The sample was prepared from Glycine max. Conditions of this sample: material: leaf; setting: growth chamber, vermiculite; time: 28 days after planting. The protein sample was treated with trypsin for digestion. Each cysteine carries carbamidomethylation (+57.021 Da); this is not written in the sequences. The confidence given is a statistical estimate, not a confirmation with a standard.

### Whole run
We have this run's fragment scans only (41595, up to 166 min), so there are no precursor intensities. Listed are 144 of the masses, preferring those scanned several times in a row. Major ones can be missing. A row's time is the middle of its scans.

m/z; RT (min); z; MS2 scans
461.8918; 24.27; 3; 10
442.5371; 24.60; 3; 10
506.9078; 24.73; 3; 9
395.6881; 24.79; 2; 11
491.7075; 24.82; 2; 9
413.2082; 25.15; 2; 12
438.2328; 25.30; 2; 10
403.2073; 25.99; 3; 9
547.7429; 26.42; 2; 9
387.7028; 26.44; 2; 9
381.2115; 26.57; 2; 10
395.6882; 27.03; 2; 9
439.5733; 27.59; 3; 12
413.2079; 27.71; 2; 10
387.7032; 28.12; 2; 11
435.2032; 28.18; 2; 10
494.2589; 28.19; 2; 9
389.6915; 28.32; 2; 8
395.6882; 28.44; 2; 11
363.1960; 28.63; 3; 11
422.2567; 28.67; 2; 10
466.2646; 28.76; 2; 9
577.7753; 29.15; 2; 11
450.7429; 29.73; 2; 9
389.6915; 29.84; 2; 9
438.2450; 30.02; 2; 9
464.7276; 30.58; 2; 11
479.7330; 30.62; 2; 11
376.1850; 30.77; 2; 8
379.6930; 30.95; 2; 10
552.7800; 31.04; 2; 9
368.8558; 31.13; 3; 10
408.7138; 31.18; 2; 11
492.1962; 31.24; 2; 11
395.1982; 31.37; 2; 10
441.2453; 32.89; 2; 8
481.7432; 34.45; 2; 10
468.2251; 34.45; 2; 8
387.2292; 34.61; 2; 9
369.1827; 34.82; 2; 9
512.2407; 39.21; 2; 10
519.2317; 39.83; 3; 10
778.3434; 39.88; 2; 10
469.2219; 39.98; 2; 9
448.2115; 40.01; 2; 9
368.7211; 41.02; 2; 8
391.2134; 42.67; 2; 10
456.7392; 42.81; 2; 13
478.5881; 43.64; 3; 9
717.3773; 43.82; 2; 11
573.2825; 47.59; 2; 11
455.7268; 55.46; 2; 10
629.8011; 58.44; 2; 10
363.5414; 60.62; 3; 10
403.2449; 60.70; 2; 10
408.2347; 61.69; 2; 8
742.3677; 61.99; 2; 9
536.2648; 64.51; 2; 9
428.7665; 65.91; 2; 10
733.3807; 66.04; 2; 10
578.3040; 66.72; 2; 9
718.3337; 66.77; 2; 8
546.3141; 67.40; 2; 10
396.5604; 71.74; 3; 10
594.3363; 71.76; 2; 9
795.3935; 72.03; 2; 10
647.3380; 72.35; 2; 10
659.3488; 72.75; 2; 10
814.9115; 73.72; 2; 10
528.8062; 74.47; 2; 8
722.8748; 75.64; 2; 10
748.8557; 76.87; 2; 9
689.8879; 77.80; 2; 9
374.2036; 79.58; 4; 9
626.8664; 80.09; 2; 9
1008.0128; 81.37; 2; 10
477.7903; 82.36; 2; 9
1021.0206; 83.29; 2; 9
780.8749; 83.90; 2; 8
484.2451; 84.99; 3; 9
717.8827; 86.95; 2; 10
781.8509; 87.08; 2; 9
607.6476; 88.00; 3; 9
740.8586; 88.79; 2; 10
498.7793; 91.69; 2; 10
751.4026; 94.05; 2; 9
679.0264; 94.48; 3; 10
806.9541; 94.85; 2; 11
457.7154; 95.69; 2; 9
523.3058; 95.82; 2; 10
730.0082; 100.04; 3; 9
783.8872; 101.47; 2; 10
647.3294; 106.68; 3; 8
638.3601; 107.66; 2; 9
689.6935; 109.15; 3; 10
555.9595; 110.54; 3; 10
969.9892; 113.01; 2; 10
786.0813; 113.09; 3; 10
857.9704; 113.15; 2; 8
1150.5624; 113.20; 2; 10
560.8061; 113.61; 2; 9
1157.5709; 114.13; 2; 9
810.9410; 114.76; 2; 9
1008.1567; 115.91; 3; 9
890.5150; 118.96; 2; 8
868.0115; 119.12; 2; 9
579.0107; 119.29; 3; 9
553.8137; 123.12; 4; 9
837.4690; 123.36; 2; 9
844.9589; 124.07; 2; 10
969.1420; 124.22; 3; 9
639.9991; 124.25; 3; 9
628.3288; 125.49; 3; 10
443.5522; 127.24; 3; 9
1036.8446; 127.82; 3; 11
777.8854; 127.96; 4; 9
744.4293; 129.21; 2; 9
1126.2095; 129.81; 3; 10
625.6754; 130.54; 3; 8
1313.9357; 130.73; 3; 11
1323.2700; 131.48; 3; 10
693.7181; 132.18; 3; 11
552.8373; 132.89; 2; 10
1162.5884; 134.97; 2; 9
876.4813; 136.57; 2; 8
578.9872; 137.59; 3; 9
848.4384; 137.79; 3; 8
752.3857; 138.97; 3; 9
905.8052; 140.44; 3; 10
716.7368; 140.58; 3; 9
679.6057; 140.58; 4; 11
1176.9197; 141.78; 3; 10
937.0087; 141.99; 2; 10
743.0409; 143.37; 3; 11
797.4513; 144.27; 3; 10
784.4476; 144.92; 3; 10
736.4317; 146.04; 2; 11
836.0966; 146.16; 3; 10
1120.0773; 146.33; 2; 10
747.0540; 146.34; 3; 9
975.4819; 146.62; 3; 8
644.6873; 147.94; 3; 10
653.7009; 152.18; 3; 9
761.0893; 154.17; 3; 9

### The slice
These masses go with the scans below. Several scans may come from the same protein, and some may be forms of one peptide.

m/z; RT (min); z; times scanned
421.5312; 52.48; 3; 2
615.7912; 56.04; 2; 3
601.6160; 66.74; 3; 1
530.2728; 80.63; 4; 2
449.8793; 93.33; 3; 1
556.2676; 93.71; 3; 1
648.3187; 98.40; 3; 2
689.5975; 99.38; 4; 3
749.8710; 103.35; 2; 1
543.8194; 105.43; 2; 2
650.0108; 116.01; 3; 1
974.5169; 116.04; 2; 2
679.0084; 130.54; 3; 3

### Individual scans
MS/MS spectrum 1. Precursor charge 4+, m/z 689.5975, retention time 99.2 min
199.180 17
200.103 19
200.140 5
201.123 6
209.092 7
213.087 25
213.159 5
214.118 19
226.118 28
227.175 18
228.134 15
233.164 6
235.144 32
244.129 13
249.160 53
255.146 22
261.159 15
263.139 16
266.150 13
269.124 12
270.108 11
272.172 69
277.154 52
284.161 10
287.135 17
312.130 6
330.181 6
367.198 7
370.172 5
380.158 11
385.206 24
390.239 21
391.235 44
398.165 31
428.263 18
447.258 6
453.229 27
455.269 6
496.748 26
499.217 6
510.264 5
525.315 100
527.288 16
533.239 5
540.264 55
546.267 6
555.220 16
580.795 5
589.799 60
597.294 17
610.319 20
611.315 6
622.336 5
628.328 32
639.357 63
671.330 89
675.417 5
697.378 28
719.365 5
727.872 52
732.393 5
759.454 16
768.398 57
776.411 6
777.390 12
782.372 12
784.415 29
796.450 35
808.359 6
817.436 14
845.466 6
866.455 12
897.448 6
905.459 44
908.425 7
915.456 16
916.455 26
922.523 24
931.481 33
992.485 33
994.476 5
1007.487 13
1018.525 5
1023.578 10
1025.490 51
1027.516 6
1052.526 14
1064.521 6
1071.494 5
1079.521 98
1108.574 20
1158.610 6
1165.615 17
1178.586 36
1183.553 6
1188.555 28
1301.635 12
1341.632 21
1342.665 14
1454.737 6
Putative peptide: DKPSVTPDGQYLLYVSSHENPGVPR, probability 0.99
Protein: Dipeptidylpeptidase IV N-terminal domain-containing protein (LOC100791865, I1KAD3)
Ion assignments:
525.315 y5
1079.521 y10
671.330 y12^2+
272.172 y2
639.357 y6
589.799 y11^2+
768.398 y7
540.264 y10^2+
249.160 int YL-CO
277.154 int YL
727.872 y13^2+
1025.490 b10
905.459 y8
1178.586 y11
992.485 y9
235.144 int YV-CO
628.328 b6
398.165 int PDGQ
784.415 y14^2+
226.118 b2-H2O
1188.555 b11
453.229 y8^2+
496.748 y9^2+
213.087 int PD
385.206 int PSVT
255.146 y2-NH3
390.239 int YLL
610.319 b6-H2O
227.175 int LL
428.263 y4
199.180 int LL-CO
263.139 int YV
527.288 b5
1007.487 b10-H2O
244.129 b2
266.150 int PSV-H2O
269.124 int NPG
1301.635 b12
270.108 int PDG
284.161 int PSV
201.123 int VT
1454.737 y13
312.130 int SSH
1064.521 y19^2+
580.795 y11-H2O^2+
719.365 y13-NH3^2+
622.336 y6-NH3

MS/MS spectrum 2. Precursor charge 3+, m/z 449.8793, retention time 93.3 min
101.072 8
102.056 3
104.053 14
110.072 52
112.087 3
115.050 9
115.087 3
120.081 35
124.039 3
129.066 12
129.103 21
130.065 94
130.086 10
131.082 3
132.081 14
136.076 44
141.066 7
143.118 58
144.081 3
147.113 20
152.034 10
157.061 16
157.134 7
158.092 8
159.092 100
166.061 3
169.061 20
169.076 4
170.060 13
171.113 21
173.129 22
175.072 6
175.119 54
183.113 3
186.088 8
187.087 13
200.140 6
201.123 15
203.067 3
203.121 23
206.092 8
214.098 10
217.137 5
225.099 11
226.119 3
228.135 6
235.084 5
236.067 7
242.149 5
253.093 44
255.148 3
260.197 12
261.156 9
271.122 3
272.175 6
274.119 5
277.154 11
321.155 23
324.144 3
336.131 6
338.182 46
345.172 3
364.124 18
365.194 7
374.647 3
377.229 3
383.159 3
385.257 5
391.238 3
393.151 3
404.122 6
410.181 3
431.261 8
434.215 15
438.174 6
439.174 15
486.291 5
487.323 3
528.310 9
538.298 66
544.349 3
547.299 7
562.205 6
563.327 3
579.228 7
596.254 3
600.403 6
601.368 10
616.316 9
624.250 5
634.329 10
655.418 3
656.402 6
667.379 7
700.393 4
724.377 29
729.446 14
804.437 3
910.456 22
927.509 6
Putative peptide: GQDHWWSIYR, probability 0.99
Protein: Dipeptidylpeptidase IV N-terminal domain-containing protein (LOC100791865, I1KAD3)
Ion assignments:
159.092 imm. W
538.298 y4
175.119 y1
110.072 imm. H
338.182 y2
136.076 imm. Y
724.377 y5
321.155 y2-NH3
910.456 y6
169.061 b2-NH3
439.174 int DHW
186.088 b2
158.092 a2
101.072 imm. Q
438.174 b4
624.250 b5
410.181 a4
596.254 a5
112.087 imm. R-NH3

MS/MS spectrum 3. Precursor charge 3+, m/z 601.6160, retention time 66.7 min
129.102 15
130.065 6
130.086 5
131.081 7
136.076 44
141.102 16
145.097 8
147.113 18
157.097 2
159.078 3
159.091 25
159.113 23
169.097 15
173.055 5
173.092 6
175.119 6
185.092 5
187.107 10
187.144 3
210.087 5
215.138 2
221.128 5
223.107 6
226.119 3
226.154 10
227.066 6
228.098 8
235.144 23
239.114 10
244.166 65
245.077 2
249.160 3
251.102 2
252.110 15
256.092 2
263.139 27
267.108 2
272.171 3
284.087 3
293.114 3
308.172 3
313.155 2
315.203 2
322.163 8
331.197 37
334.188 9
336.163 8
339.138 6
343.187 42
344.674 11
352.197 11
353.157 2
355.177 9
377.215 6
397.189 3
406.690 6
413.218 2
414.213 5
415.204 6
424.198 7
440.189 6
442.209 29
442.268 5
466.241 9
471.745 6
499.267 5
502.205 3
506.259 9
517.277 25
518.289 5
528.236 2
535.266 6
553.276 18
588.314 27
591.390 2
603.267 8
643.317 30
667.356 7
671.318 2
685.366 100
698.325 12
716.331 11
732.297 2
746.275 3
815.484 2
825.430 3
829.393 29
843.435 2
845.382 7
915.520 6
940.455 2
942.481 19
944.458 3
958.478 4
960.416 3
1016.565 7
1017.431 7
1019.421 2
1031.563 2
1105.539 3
Putative peptide: LTHNSYEDGTPAWSPK, probability 0.99
Protein: Dipeptidylpeptidase IV N-terminal domain-containing protein (LOC100791865, I1KAD3)
Ion assignments:
685.366 y6
244.166 y2
136.076 imm. Y
343.187 y6^2+
331.197 y3
442.209 int PAWS
588.314 y5
159.091 imm. W
517.277 y4
553.276 b5
147.113 y1
141.102 int PA-CO
169.097 int PA
252.110 int HN
129.102 y1-H2O
698.325 b6-H2O
716.331 b6
352.197 b3
226.154 y2-H2O
239.114 int TH
334.188 b3-H2O
466.241 b4
355.177 int PAW
131.081 int GT-CO
845.382 b7
1017.431 b9
667.356 y6-H2O
223.107 int SY-CO
227.066 int ED-H2O
440.189 int THNS
535.266 b5-H2O
130.086 y1-NH3
499.267 y4-H2O
173.055 int DG
185.092 int SP
159.078 int GT
825.430 y8-H2O
502.205 int HNSY
293.114 int YE
187.144 a2
353.157 int THN
843.435 y8
157.097 y3-H2O^2+
413.218 y8-H2O^2+
245.077 int ED
215.138 b2
251.102 int SY
940.455 y9-H2O

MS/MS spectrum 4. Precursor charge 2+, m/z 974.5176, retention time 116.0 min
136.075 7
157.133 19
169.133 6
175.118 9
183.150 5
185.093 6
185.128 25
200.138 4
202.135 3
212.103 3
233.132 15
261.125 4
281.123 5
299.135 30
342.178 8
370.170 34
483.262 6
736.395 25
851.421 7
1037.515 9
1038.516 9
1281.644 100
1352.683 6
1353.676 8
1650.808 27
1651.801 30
Putative peptide: AILPSNAPFSVDSVFVER, probability 0.90
Protein: Dipeptidylpeptidase IV N-terminal domain-containing protein (LOC100791865, I1KAD3)
Ion assignments:
1281.644 y11
370.170 int PSNA
299.135 int PSN
1651.801 y15 13C
1650.808 y15
736.395 y6
185.128 b2
157.133 a2
1038.516 y9 13C
1037.515 y9
175.118 y1
1353.676 y12 13C
851.421 y7
1352.683 y12
185.093 int PS
281.123 int PSN-H2O

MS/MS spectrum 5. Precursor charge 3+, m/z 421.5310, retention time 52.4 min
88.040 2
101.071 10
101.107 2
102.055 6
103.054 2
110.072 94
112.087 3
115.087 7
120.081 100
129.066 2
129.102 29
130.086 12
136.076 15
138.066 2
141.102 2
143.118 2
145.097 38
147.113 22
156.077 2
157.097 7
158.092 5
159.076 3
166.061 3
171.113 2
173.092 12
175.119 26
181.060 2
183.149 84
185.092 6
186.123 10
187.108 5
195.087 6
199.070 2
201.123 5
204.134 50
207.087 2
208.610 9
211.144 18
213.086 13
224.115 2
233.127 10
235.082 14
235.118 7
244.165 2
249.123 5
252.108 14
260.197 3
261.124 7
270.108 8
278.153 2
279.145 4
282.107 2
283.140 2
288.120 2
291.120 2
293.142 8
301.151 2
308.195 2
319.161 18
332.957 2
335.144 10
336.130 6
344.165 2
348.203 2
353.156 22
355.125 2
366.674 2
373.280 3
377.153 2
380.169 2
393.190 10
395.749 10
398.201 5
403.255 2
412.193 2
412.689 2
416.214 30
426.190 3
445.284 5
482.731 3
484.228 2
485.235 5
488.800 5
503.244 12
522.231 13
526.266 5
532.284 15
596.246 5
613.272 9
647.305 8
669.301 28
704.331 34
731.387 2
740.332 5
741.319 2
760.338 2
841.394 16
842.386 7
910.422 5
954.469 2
Putative peptide: TNHPYFSPDGK, probability 0.99
Protein: Dipeptidylpeptidase IV N-terminal domain-containing protein (LOC100791865, I1KAD3)
Ion assignments:
120.081 imm. F
110.072 imm. H
204.134 y2
416.214 y4
129.102 y1-H2O
147.113 y1
353.156 b3
319.161 y3
136.076 imm. Y
252.108 int NH
213.086 int PD
130.086 y1-NH3
503.244 y5
186.123 y2-H2O
335.144 b3-H2O
233.127 int PY-CO
613.272 b5
208.610 y4^2+
270.108 int PDG
261.124 int PY
235.118 int HP
157.097 int SP-CO
336.130 b3-NH3
185.092 int SP
910.422 y8
596.246 b5-NH3
398.201 y4-H2O
187.108 y2-NH3
485.235 y5-H2O
199.070 b2-NH3
760.338 b6
301.151 y3-H2O
224.115 int NH-CO
88.040 imm. D
101.107 imm. K

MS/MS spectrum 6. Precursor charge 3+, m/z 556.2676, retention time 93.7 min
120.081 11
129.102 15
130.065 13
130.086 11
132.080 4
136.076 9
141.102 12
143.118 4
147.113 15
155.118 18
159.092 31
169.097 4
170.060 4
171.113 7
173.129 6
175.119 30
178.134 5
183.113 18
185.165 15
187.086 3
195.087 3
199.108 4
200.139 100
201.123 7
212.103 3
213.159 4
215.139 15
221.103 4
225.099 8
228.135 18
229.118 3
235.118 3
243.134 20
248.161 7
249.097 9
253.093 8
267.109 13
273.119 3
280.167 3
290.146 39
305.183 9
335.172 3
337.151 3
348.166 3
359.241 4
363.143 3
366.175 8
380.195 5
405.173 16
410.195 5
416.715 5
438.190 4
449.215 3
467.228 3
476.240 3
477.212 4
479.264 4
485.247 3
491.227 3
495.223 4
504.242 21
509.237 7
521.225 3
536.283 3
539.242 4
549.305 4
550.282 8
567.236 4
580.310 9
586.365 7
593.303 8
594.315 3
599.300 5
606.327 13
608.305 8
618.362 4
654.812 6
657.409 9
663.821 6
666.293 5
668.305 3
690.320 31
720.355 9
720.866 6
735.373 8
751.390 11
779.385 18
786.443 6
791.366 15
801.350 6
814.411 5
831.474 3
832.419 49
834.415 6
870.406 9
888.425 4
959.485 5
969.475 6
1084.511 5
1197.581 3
Putative peptide: IVEHGGWPTWVDDR, probability 0.90
Protein: Dipeptidylpeptidase IV N-terminal domain-containing protein (LOC100791865, I1KAD3)
Ion assignments:
290.146 y2
690.320 y5
159.092 imm. W
175.119 y1
504.242 y4
779.385 b7
405.173 y3
185.165 a2
791.366 y6
751.390 a7
870.406 y7-H2O
593.303 b6
366.175 int VEH
438.190 int HGGW
213.159 b2
888.425 y7
479.264 b4
337.151 y5-NH3^2+
348.166 int VEH-H2O
536.283 b5
273.119 y2-NH3
Another precursor seems to contribute: NILEIDHPEGPFGTK (3+), giving y1 147.113, b2 228.135, y2 248.161, y3 305.183, y5 549.305, y6 606.327, y7 735.373, y8 832.419, y9 969.475, y10 1084.511

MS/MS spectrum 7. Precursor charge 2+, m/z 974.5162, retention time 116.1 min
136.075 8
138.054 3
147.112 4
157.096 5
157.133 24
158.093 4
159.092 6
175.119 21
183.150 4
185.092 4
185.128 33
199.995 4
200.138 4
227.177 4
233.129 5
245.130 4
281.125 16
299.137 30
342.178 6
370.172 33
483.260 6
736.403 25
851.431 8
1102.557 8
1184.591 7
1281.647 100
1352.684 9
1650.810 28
Same precursor as scan 4 and at about the same time. Shared peaks include that scan's b2, y1, y6, y7, y11, y12 and y15.
Putative peptide: AILPSNAPFSVDSVFVER, probability 0.90
Protein: Dipeptidylpeptidase IV N-terminal domain-containing protein (LOC100791865, I1KAD3)
Ion assignments:
1281.647 y11
370.172 int PSNA
185.128 b2
299.137 int PSN
1650.810 y15
736.403 y6
157.133 a2
175.119 y1
281.125 int PSN-H2O
1352.684 y12
851.431 y7
1184.591 y10
157.096 int PS-CO
227.177 int IL
245.130 int PF
158.093 y1-NH3
185.092 int PS

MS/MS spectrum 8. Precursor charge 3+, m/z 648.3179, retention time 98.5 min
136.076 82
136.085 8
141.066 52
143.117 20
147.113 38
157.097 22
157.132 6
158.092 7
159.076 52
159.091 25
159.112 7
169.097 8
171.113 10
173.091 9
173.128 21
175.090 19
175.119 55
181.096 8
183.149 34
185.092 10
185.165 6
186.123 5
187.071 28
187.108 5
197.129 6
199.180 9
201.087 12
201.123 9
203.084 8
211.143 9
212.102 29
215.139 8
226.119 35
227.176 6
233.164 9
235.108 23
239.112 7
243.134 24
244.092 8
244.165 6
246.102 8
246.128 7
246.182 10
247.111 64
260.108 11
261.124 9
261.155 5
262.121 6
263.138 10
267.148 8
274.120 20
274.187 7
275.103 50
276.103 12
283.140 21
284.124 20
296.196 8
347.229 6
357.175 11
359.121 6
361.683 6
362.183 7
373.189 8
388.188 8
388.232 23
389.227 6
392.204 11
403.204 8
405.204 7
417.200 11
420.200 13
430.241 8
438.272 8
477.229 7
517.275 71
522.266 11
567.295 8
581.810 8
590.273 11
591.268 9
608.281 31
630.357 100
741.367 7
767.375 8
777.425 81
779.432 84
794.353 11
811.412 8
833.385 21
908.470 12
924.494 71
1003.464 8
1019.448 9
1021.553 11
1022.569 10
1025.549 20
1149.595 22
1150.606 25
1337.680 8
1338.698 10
Putative peptide: GEPNAHSTPQFFLENVR, probability 0.99
Protein: Dipeptidylpeptidase IV N-terminal domain-containing protein (LOC100791865, I1KAD3)
Ion assignments:
630.357 y5
777.425 y6
517.275 y4
924.494 y7
175.119 y1
159.076 a2
608.281 int PNAHST
187.071 b2
1150.606 y9 13C
388.232 y3
1149.595 y9
283.140 int PNA
284.124 b3
420.200 int PNAH
357.175 int LEN
1019.448 b10
1337.680 y11
373.189 int PQF
158.092 y1-NH3
274.187 y2

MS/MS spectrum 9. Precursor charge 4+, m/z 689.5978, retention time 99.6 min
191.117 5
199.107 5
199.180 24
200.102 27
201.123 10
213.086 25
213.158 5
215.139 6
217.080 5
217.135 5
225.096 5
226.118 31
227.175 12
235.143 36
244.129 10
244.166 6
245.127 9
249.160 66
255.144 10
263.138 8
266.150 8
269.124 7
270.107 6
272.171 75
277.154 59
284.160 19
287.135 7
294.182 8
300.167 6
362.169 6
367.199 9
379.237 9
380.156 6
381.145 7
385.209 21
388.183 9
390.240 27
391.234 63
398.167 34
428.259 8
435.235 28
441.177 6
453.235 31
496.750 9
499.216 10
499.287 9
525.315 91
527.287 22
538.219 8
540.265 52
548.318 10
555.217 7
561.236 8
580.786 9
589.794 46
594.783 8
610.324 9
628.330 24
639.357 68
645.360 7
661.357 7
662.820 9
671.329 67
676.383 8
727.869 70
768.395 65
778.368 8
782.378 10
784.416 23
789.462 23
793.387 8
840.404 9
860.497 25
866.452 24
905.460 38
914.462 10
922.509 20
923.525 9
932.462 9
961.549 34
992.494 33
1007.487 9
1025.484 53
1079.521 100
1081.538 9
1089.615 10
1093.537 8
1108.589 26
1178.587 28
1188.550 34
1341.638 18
The same precursor as scan 1 and at about the same time. Shared peaks include that scan's y9^2+, y10, y10^2+, y11, y11^2+, y12^2+, y13^2+ and y14^2+.
Putative peptide: DKPSVTPDGQYLLYVSSHENPGVPR, probability 0.99
Protein: Dipeptidylpeptidase IV N-terminal domain-containing protein (LOC100791865, I1KAD3)
Ion assignments:
1079.521 y10
525.315 y5
272.171 y2
727.869 y13^2+
639.357 y6
671.329 y12^2+
249.160 int YL-CO
768.395 y7
277.154 int YL
1025.484 b10
540.265 y10^2+
589.794 y11^2+
905.460 y8
235.143 int YV-CO
1188.550 b11
398.167 int PDGQ
992.494 y9
226.118 b2-H2O
453.235 y8^2+
1178.587 y11
390.240 int YLL
213.086 int PD
628.330 b6
199.180 int LL-CO
784.416 y14^2+
527.287 b5
385.209 int PSVT
284.160 int PSV
1341.638 y12
227.175 int LL
255.144 y2-NH3
244.129 b2
201.123 int VT
580.786 y11-H2O^2+
499.287 a5
496.750 y9^2+
1007.487 b10-H2O
840.404 b8
662.820 y12-NH3^2+
610.324 b6-H2O
594.783 b11^2+
263.138 int YV
266.150 int PSV-H2O
428.259 y4
269.124 int NPG
270.107 int PDG
225.096 int SH
199.107 int TP

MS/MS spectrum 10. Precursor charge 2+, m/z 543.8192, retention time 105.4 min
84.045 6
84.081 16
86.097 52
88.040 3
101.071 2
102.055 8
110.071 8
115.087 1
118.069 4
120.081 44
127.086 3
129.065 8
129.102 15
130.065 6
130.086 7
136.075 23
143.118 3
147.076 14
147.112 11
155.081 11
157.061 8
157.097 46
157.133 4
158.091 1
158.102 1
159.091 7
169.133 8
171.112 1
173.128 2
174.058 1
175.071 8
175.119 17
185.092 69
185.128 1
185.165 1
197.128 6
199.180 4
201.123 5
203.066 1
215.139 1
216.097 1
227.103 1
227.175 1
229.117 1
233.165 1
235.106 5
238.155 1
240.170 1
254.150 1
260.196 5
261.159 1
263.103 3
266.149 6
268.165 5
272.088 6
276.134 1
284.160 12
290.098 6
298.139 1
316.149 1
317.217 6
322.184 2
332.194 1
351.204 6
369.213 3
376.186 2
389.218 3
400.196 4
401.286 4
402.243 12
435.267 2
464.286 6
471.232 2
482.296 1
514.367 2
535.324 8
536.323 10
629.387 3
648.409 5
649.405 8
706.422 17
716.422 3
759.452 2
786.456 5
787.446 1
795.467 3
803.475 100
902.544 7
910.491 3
Putative peptide: SPVPGLTLFR, probability 0.99
Protein: Dipeptidylpeptidase IV N-terminal domain-containing protein (LOC100791865, I1KAD3)
Ion assignments:
803.475 y7
185.092 b2
86.097 imm. L/I
157.097 a2
120.081 imm. F
706.422 y6
175.119 y1
284.160 b3
402.243 y7^2+
155.081 int PG
536.323 y4
169.133 int PV-CO
649.405 y5
902.544 y8
464.286 int PVPGL
266.149 b3-H2O
197.128 int PV
351.204 int PVPG
786.456 y7-NH3
268.165 int PGL
369.213 int PGLT
143.118 int GL-CO
127.086 int PG-CO
322.184 y2
435.267 y3
233.165 int LF-CO
215.139 int LT
171.112 int GL
261.159 int LF
254.150 int VPG
482.296 int PGLTL
158.091 y1-NH3
158.102 a2 13C

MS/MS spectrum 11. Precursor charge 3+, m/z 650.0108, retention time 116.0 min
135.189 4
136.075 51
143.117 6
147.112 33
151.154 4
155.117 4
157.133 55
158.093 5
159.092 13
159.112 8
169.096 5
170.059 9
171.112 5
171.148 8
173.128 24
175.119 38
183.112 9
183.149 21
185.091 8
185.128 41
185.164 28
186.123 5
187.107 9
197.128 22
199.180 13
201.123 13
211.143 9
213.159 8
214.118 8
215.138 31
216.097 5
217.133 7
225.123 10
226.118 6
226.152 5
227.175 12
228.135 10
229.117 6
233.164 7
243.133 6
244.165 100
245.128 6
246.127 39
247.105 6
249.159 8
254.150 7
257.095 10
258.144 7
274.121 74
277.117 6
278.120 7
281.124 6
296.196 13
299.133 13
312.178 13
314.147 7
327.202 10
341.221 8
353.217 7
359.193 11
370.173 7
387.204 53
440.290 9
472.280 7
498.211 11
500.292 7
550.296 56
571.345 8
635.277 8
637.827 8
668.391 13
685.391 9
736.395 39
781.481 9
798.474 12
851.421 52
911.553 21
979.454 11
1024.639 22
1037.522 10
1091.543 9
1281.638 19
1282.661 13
The same neutral mass as scan 7, at another charge and at about the same time. Shared peaks include that scan's b2, y1, y6, y7 and y11.
Putative peptide: AILPSNAPFSVDSVFVER, probability 0.90
Protein: Dipeptidylpeptidase IV N-terminal domain-containing protein (LOC100791865, I1KAD3)
Ion assignments:
550.296 y4
157.133 a2
851.421 y7
185.128 b2
736.395 y6
175.119 y1
1281.638 y11
299.133 int PSN
1037.522 y9
370.173 int PSNA
281.124 int PSN-H2O
158.093 y1-NH3

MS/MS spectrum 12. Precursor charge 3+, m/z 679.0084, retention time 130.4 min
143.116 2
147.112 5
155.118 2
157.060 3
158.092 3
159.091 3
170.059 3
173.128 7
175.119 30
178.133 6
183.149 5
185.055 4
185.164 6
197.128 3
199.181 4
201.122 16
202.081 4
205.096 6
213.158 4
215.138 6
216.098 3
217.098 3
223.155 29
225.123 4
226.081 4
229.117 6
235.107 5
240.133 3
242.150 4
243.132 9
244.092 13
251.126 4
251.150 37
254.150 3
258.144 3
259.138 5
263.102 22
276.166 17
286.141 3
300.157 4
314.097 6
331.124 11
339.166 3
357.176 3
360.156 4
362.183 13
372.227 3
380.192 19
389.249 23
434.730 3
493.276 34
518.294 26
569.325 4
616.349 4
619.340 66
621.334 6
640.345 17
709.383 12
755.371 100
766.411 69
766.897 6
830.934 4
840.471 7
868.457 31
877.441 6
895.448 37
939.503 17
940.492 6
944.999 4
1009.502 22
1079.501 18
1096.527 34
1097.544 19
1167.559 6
Putative peptide: HIELFDLASNEFTELTR, probability 0.99
Protein: Dipeptidylpeptidase IV N-terminal domain-containing protein (LOC100791865, I1KAD3)
Ion assignments:
755.371 b6
766.411 y6
619.340 y5
895.448 y7
251.150 b2
1096.527 y9
493.276 b4
868.457 b7
175.119 y1
223.155 a2
518.294 y4
389.249 y3
1009.502 y8
263.102 int FD
380.192 b3
1079.501 y9-NH3
640.345 b5
939.503 b8
276.166 y2
201.122 int DL-CO
244.092 int NE
362.183 b3-H2O
331.124 int SNE
243.132 int IE
1167.559 y10
215.138 int LT
229.117 int DL
877.441 y7-H2O
259.138 y2-NH3
235.107 int FD-CO
202.081 int SN
226.081 int NE-H2O
300.157 int DLA
225.123 int IE-H2O
434.730 b7^2+
197.128 int LT-H2O
372.227 y3-NH3
216.098 int NE-CO
158.092 y1-NH3

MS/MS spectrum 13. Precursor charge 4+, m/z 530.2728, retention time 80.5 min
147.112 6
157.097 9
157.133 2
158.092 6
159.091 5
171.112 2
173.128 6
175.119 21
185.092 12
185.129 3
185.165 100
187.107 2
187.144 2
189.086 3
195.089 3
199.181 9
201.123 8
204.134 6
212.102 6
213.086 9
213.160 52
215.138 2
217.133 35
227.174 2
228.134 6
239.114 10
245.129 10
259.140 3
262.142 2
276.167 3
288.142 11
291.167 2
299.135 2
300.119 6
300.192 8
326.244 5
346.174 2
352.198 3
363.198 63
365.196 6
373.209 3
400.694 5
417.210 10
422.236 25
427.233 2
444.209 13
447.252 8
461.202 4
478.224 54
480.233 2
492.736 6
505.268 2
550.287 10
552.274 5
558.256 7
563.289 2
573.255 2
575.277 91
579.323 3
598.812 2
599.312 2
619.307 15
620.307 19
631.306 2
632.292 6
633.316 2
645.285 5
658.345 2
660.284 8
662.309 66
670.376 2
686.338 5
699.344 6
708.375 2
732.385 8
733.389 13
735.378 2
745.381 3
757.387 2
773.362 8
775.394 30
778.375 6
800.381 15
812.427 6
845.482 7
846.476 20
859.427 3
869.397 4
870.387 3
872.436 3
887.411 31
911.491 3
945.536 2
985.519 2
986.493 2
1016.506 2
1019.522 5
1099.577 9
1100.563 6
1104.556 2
Putative peptide: LVSPNSHHLNPFISPDSTR, probability 0.99
Protein: Dipeptidylpeptidase IV N-terminal domain-containing protein (LOC100791865, I1KAD3)
Ion assignments:
185.165 a2
575.277 y5
662.309 y6
363.198 y3
478.224 y4
213.160 b2
217.133 int PF-CO
775.394 y7
175.119 y1
185.092 int SP
288.142 y5^2+
245.129 int PF
550.287 b10^2+
213.086 int PD
157.097 int SP-CO
201.123 int IS
300.192 b3
558.256 y5-NH3
158.092 y1-NH3
365.196 int HLN
300.119 int SPD
212.102 int PN
173.128 int IS-CO
228.134 int LN
686.338 int PNSHHL
645.285 y6-NH3
1019.522 y9
461.202 y4-NH3
872.436 b8
259.140 y2-NH3
276.167 y2
189.086 int ST
187.107 int VS
757.387 y7-H2O
735.378 b7
599.312 b11^2+ 13C
598.812 b11^2+
573.255 int PNSHH
346.174 y3-NH3
299.135 int SPN
985.519 b9

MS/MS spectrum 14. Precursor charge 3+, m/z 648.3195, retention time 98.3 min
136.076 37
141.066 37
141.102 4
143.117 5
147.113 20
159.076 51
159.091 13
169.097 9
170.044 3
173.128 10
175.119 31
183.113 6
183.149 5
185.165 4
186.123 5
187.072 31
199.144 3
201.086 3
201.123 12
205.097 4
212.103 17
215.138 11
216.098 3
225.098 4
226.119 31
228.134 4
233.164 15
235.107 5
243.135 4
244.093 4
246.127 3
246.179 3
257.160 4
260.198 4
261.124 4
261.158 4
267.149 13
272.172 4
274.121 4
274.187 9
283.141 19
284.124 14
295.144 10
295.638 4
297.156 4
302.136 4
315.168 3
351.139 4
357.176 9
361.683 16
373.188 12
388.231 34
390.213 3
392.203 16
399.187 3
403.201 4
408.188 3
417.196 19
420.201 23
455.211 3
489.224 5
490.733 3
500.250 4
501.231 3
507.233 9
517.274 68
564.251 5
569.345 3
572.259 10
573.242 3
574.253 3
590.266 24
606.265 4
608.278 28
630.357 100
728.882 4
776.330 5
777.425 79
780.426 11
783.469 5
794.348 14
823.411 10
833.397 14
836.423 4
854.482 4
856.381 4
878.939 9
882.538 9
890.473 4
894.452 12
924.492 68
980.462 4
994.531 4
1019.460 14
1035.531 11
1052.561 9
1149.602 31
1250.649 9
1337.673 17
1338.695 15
The same precursor as scan 8 and at about the same time. Recurring here: scan 8's y2, y3, y4, y5, y6, y7, y9 and y11.
Putative peptide: GEPNAHSTPQFFLENVR, probability 0.99
Protein: Dipeptidylpeptidase IV N-terminal domain-containing protein (LOC100791865, I1KAD3)
Ion assignments:
630.357 y5
777.425 y6
924.492 y7
517.274 y4
159.076 a2
388.231 y3
175.119 y1
226.119 int PQ
187.072 b2
1149.602 y9
608.278 int PNAHST
420.201 int PNAH
283.141 int PNA
1337.673 y11
212.103 int PN
233.164 int FL-CO
284.124 b3
1019.460 b10
794.348 b8
267.149 int FF-CO
373.188 int PQF
215.138 int LE-CO
1035.531 y8-NH3
295.144 int FF
878.939 y15^2+
357.176 int LEN
1250.649 y10
507.233 int PNAHS
274.187 y2
1052.561 y8
776.330 b8-H2O
606.265 b6
500.250 y4-NH3
261.158 int FL
244.093 int EN
243.135 int LE
257.160 y2-NH3
225.098 int HS
501.231 b10-H2O^2+
216.098 int EN-CO

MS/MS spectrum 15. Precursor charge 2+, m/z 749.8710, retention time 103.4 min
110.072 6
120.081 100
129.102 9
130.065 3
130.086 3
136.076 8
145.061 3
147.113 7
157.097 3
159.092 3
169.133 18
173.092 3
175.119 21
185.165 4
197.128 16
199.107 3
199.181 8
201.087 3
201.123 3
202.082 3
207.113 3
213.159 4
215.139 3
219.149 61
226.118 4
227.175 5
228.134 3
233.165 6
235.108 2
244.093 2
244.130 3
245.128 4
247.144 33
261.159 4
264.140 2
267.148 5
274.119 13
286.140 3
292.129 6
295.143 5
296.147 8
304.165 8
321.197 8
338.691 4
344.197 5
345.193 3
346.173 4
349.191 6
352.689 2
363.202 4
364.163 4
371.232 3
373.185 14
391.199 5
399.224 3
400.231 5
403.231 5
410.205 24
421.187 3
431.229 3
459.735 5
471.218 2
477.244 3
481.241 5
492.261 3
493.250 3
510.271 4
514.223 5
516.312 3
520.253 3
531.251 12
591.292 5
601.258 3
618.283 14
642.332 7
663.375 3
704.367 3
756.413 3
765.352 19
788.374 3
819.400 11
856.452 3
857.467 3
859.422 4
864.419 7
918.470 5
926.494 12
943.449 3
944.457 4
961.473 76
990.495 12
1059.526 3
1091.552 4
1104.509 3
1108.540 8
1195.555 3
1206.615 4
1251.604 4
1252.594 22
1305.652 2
Putative peptide: FVGSFPVFSPSGDR, probability 0.99
Protein: Dipeptidylpeptidase IV N-terminal domain-containing protein (LOC100791865, I1KAD3)
Ion assignments:
120.081 imm. F
961.473 y9
219.149 a2
247.144 b2
1252.594 y12
175.119 y1
765.352 y7
169.133 int PV-CO
197.128 int PV
618.283 y6
373.185 b4-H2O
274.119 int GSF-H2O
531.251 y5
129.102 int VG-CO
304.165 b3
1108.540 y10
864.419 y8
292.129 int GSF
514.223 y5-NH3
391.199 b4
344.197 int FPV
481.241 y9^2+
363.202 a4
226.118 int VGS-H2O
245.128 int FP
145.061 int GS
520.253 b5-H2O
244.130 int VGS
431.229 int SFPV
601.258 y6-NH3
207.113 int SF-CO
157.097 int VG
235.108 int SF

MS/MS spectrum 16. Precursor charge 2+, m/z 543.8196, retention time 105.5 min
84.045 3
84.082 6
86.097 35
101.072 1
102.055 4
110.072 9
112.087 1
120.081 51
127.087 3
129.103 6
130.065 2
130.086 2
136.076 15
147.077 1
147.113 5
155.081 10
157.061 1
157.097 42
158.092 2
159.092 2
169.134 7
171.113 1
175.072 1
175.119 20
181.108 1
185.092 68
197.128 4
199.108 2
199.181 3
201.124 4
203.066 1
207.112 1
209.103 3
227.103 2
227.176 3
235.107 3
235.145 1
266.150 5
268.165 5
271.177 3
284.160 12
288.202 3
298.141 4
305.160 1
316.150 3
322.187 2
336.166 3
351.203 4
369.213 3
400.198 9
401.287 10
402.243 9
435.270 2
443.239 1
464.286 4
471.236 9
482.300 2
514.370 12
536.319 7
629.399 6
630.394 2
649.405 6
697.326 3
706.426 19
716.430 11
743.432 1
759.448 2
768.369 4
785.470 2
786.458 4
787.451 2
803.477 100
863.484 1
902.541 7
Same precursor as scan 10 and at about the same time. Recurring here: scan 10's y2, y3, y4, y5, y6, y7, y7^2+ and y8.
Putative peptide: SPVPGLTLFR, probability 0.99
Protein: Dipeptidylpeptidase IV N-terminal domain-containing protein (LOC100791865, I1KAD3)
Ion assignments:
803.477 y7
185.092 b2
120.081 imm. F
157.097 a2
86.097 imm. L/I
175.119 y1
706.426 y6
284.160 b3
155.081 int PG
402.243 y7^2+
902.541 y8
536.319 y4
169.134 int PV-CO
649.405 y5
266.150 b3-H2O
268.165 int PGL
197.128 int PV
786.458 y7-NH3
351.203 int PVPG
464.286 int PVPGL
369.213 int PGLT
127.087 int PG-CO
322.187 y2
435.270 y3
158.092 y1-NH3
785.470 y7-H2O
482.300 int PGLTL
112.087 imm. R-NH3
305.160 y2-NH3
171.113 int GL

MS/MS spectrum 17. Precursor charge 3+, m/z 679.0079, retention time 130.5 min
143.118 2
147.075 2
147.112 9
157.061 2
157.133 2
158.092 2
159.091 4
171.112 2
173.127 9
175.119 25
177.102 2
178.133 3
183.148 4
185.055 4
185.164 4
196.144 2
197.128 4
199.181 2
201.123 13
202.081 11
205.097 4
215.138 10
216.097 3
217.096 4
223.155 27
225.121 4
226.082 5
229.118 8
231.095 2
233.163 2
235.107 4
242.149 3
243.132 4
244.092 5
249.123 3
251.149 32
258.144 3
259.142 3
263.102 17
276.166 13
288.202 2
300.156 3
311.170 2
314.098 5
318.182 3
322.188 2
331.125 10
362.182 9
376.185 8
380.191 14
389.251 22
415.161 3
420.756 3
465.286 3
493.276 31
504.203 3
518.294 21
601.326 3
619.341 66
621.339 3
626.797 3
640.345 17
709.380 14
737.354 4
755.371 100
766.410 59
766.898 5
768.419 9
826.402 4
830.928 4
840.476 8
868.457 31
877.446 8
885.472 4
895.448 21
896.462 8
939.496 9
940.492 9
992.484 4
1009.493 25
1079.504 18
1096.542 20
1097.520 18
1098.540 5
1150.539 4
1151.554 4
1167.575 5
Same precursor as scan 12 and at about the same time. Recurring here: scan 12's y2, y3, y4, y5, y6, y7, y8 and y10.
Putative peptide: HIELFDLASNEFTELTR, probability 0.99
Protein: Dipeptidylpeptidase IV N-terminal domain-containing protein (LOC100791865, I1KAD3)
Ion assignments:
755.371 b6
619.341 y5
766.410 y6
251.149 b2
493.276 b4
868.457 b7
223.155 a2
175.119 y1
1009.493 y8
389.251 y3
895.448 y7
518.294 y4
1079.504 y9-NH3
640.345 b5
263.102 int FD
380.191 b3
201.123 int DL-CO
276.166 y2
202.081 int SN
215.138 int LT
331.125 int SNE
362.182 b3-H2O
940.492 b8 13C
939.496 b8
877.446 y7-H2O
376.185 int LFD
229.118 int DL
226.082 int NE-H2O
244.092 int NE
1167.575 y10
235.107 int FD-CO
243.132 int IE
197.128 int LT-H2O
225.121 int IE-H2O
1150.539 y10-NH3
737.354 b6-H2O
249.123 int FT
259.142 y2-NH3
626.797 b11-NH3^2+
601.326 y5-H2O
216.097 int NE-CO
300.156 int DLA
158.092 y1-NH3

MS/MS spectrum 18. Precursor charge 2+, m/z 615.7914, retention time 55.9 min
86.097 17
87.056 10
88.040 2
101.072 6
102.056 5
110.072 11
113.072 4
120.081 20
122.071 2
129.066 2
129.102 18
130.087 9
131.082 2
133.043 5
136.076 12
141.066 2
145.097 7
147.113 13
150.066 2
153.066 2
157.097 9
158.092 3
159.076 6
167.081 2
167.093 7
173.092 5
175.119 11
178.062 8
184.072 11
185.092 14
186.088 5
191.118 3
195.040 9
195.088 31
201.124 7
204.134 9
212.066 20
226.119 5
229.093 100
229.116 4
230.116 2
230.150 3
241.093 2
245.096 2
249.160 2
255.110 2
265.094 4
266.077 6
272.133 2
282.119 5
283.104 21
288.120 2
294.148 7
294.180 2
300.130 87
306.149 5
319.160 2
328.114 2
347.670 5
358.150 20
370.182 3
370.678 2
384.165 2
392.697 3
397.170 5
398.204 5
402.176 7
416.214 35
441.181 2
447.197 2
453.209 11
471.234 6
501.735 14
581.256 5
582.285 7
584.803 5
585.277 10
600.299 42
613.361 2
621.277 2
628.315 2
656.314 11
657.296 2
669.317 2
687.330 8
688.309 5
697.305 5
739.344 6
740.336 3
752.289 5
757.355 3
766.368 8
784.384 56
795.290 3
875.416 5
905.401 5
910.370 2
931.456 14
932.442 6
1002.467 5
Putative peptide: NNAFPSPSPDGK, probability 0.99
Protein: Dipeptidylpeptidase IV N-terminal domain-containing protein (LOC100791865, I1KAD3)
Ion assignments:
229.093 b2
300.130 b3
784.384 y8
600.299 y6
416.214 y4
283.104 b3-NH3
212.066 b2-NH3
120.081 imm. F
129.102 y1-H2O
931.456 y9
185.092 int PS
147.113 y1
87.056 a1
157.097 int PS-CO
204.134 y2
130.087 y1-NH3
687.330 y7
766.368 y8-H2O
582.285 y6-H2O
398.204 y4-H2O
282.119 b3-H2O
186.088 int NA
397.170 int PSPD
581.256 int PSPSPD
392.697 y8^2+
158.092 int NA-CO
88.040 imm. D
319.160 y3
167.081 int PS-H2O
669.317 y7-H2O
272.133 a3
447.197 b4
Another precursor seems to contribute: GHYLNATAGTCEEM[Oxidation]M[Oxidation]K (3+), giving b2 195.088, y2 294.148, b3 358.150, y3 441.181, b4 471.234, b5 585.277, b6 656.314

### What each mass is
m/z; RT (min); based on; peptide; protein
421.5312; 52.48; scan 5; TNHPYFSPDGK; Dipeptidylpeptidase IV N-terminal domain-containing protein (I1KAD3)
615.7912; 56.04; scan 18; NNAFPSPSPDGK; Dipeptidylpeptidase IV N-terminal domain-containing protein (I1KAD3)
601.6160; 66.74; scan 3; LTHNSYEDGTPAWSPK; Dipeptidylpeptidase IV N-terminal domain-containing protein (I1KAD3)
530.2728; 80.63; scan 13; LVSPNSHHLNPFISPDSTR; Dipeptidylpeptidase IV N-terminal domain-containing protein (I1KAD3)
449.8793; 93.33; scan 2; GQDHWWSIYR; Dipeptidylpeptidase IV N-terminal domain-containing protein (I1KAD3)
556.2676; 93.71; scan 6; IVEHGGWPTWVDDR; Dipeptidylpeptidase IV N-terminal domain-containing protein (I1KAD3)
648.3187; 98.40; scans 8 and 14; GEPNAHSTPQFFLENVR; Dipeptidylpeptidase IV N-terminal domain-containing protein (I1KAD3)
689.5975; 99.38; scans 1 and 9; DKPSVTPDGQYLLYVSSHENPGVPR; Dipeptidylpeptidase IV N-terminal domain-containing protein (I1KAD3)
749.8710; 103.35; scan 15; FVGSFPVFSPSGDR; Dipeptidylpeptidase IV N-terminal domain-containing protein (I1KAD3)
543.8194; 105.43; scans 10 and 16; SPVPGLTLFR; Dipeptidylpeptidase IV N-terminal domain-containing protein (I1KAD3)
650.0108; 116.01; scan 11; AILPSNAPFSVDSVFVER; Dipeptidylpeptidase IV N-terminal domain-containing protein (I1KAD3)
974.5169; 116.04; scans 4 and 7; AILPSNAPFSVDSVFVER; Dipeptidylpeptidase IV N-terminal domain-containing protein (I1KAD3)
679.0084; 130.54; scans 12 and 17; HIELFDLASNEFTELTR; Dipeptidylpeptidase IV N-terminal domain-containing protein (I1KAD3)

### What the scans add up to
- Scans 1, 2, 3, 4, 5, 6, 7, 8, 9, 10, 11, 12, 13, 14, 15, 16, 17 and 18: 12 peptides of Dipeptidylpeptidase IV N-terminal domain-containing protein (LOC100791865, I1KAD3). These scans cover residues 177-201, 274-287, 295-322, 356-391, 399-439, 516-527, 614-624 and 665-680 of its 723 residues.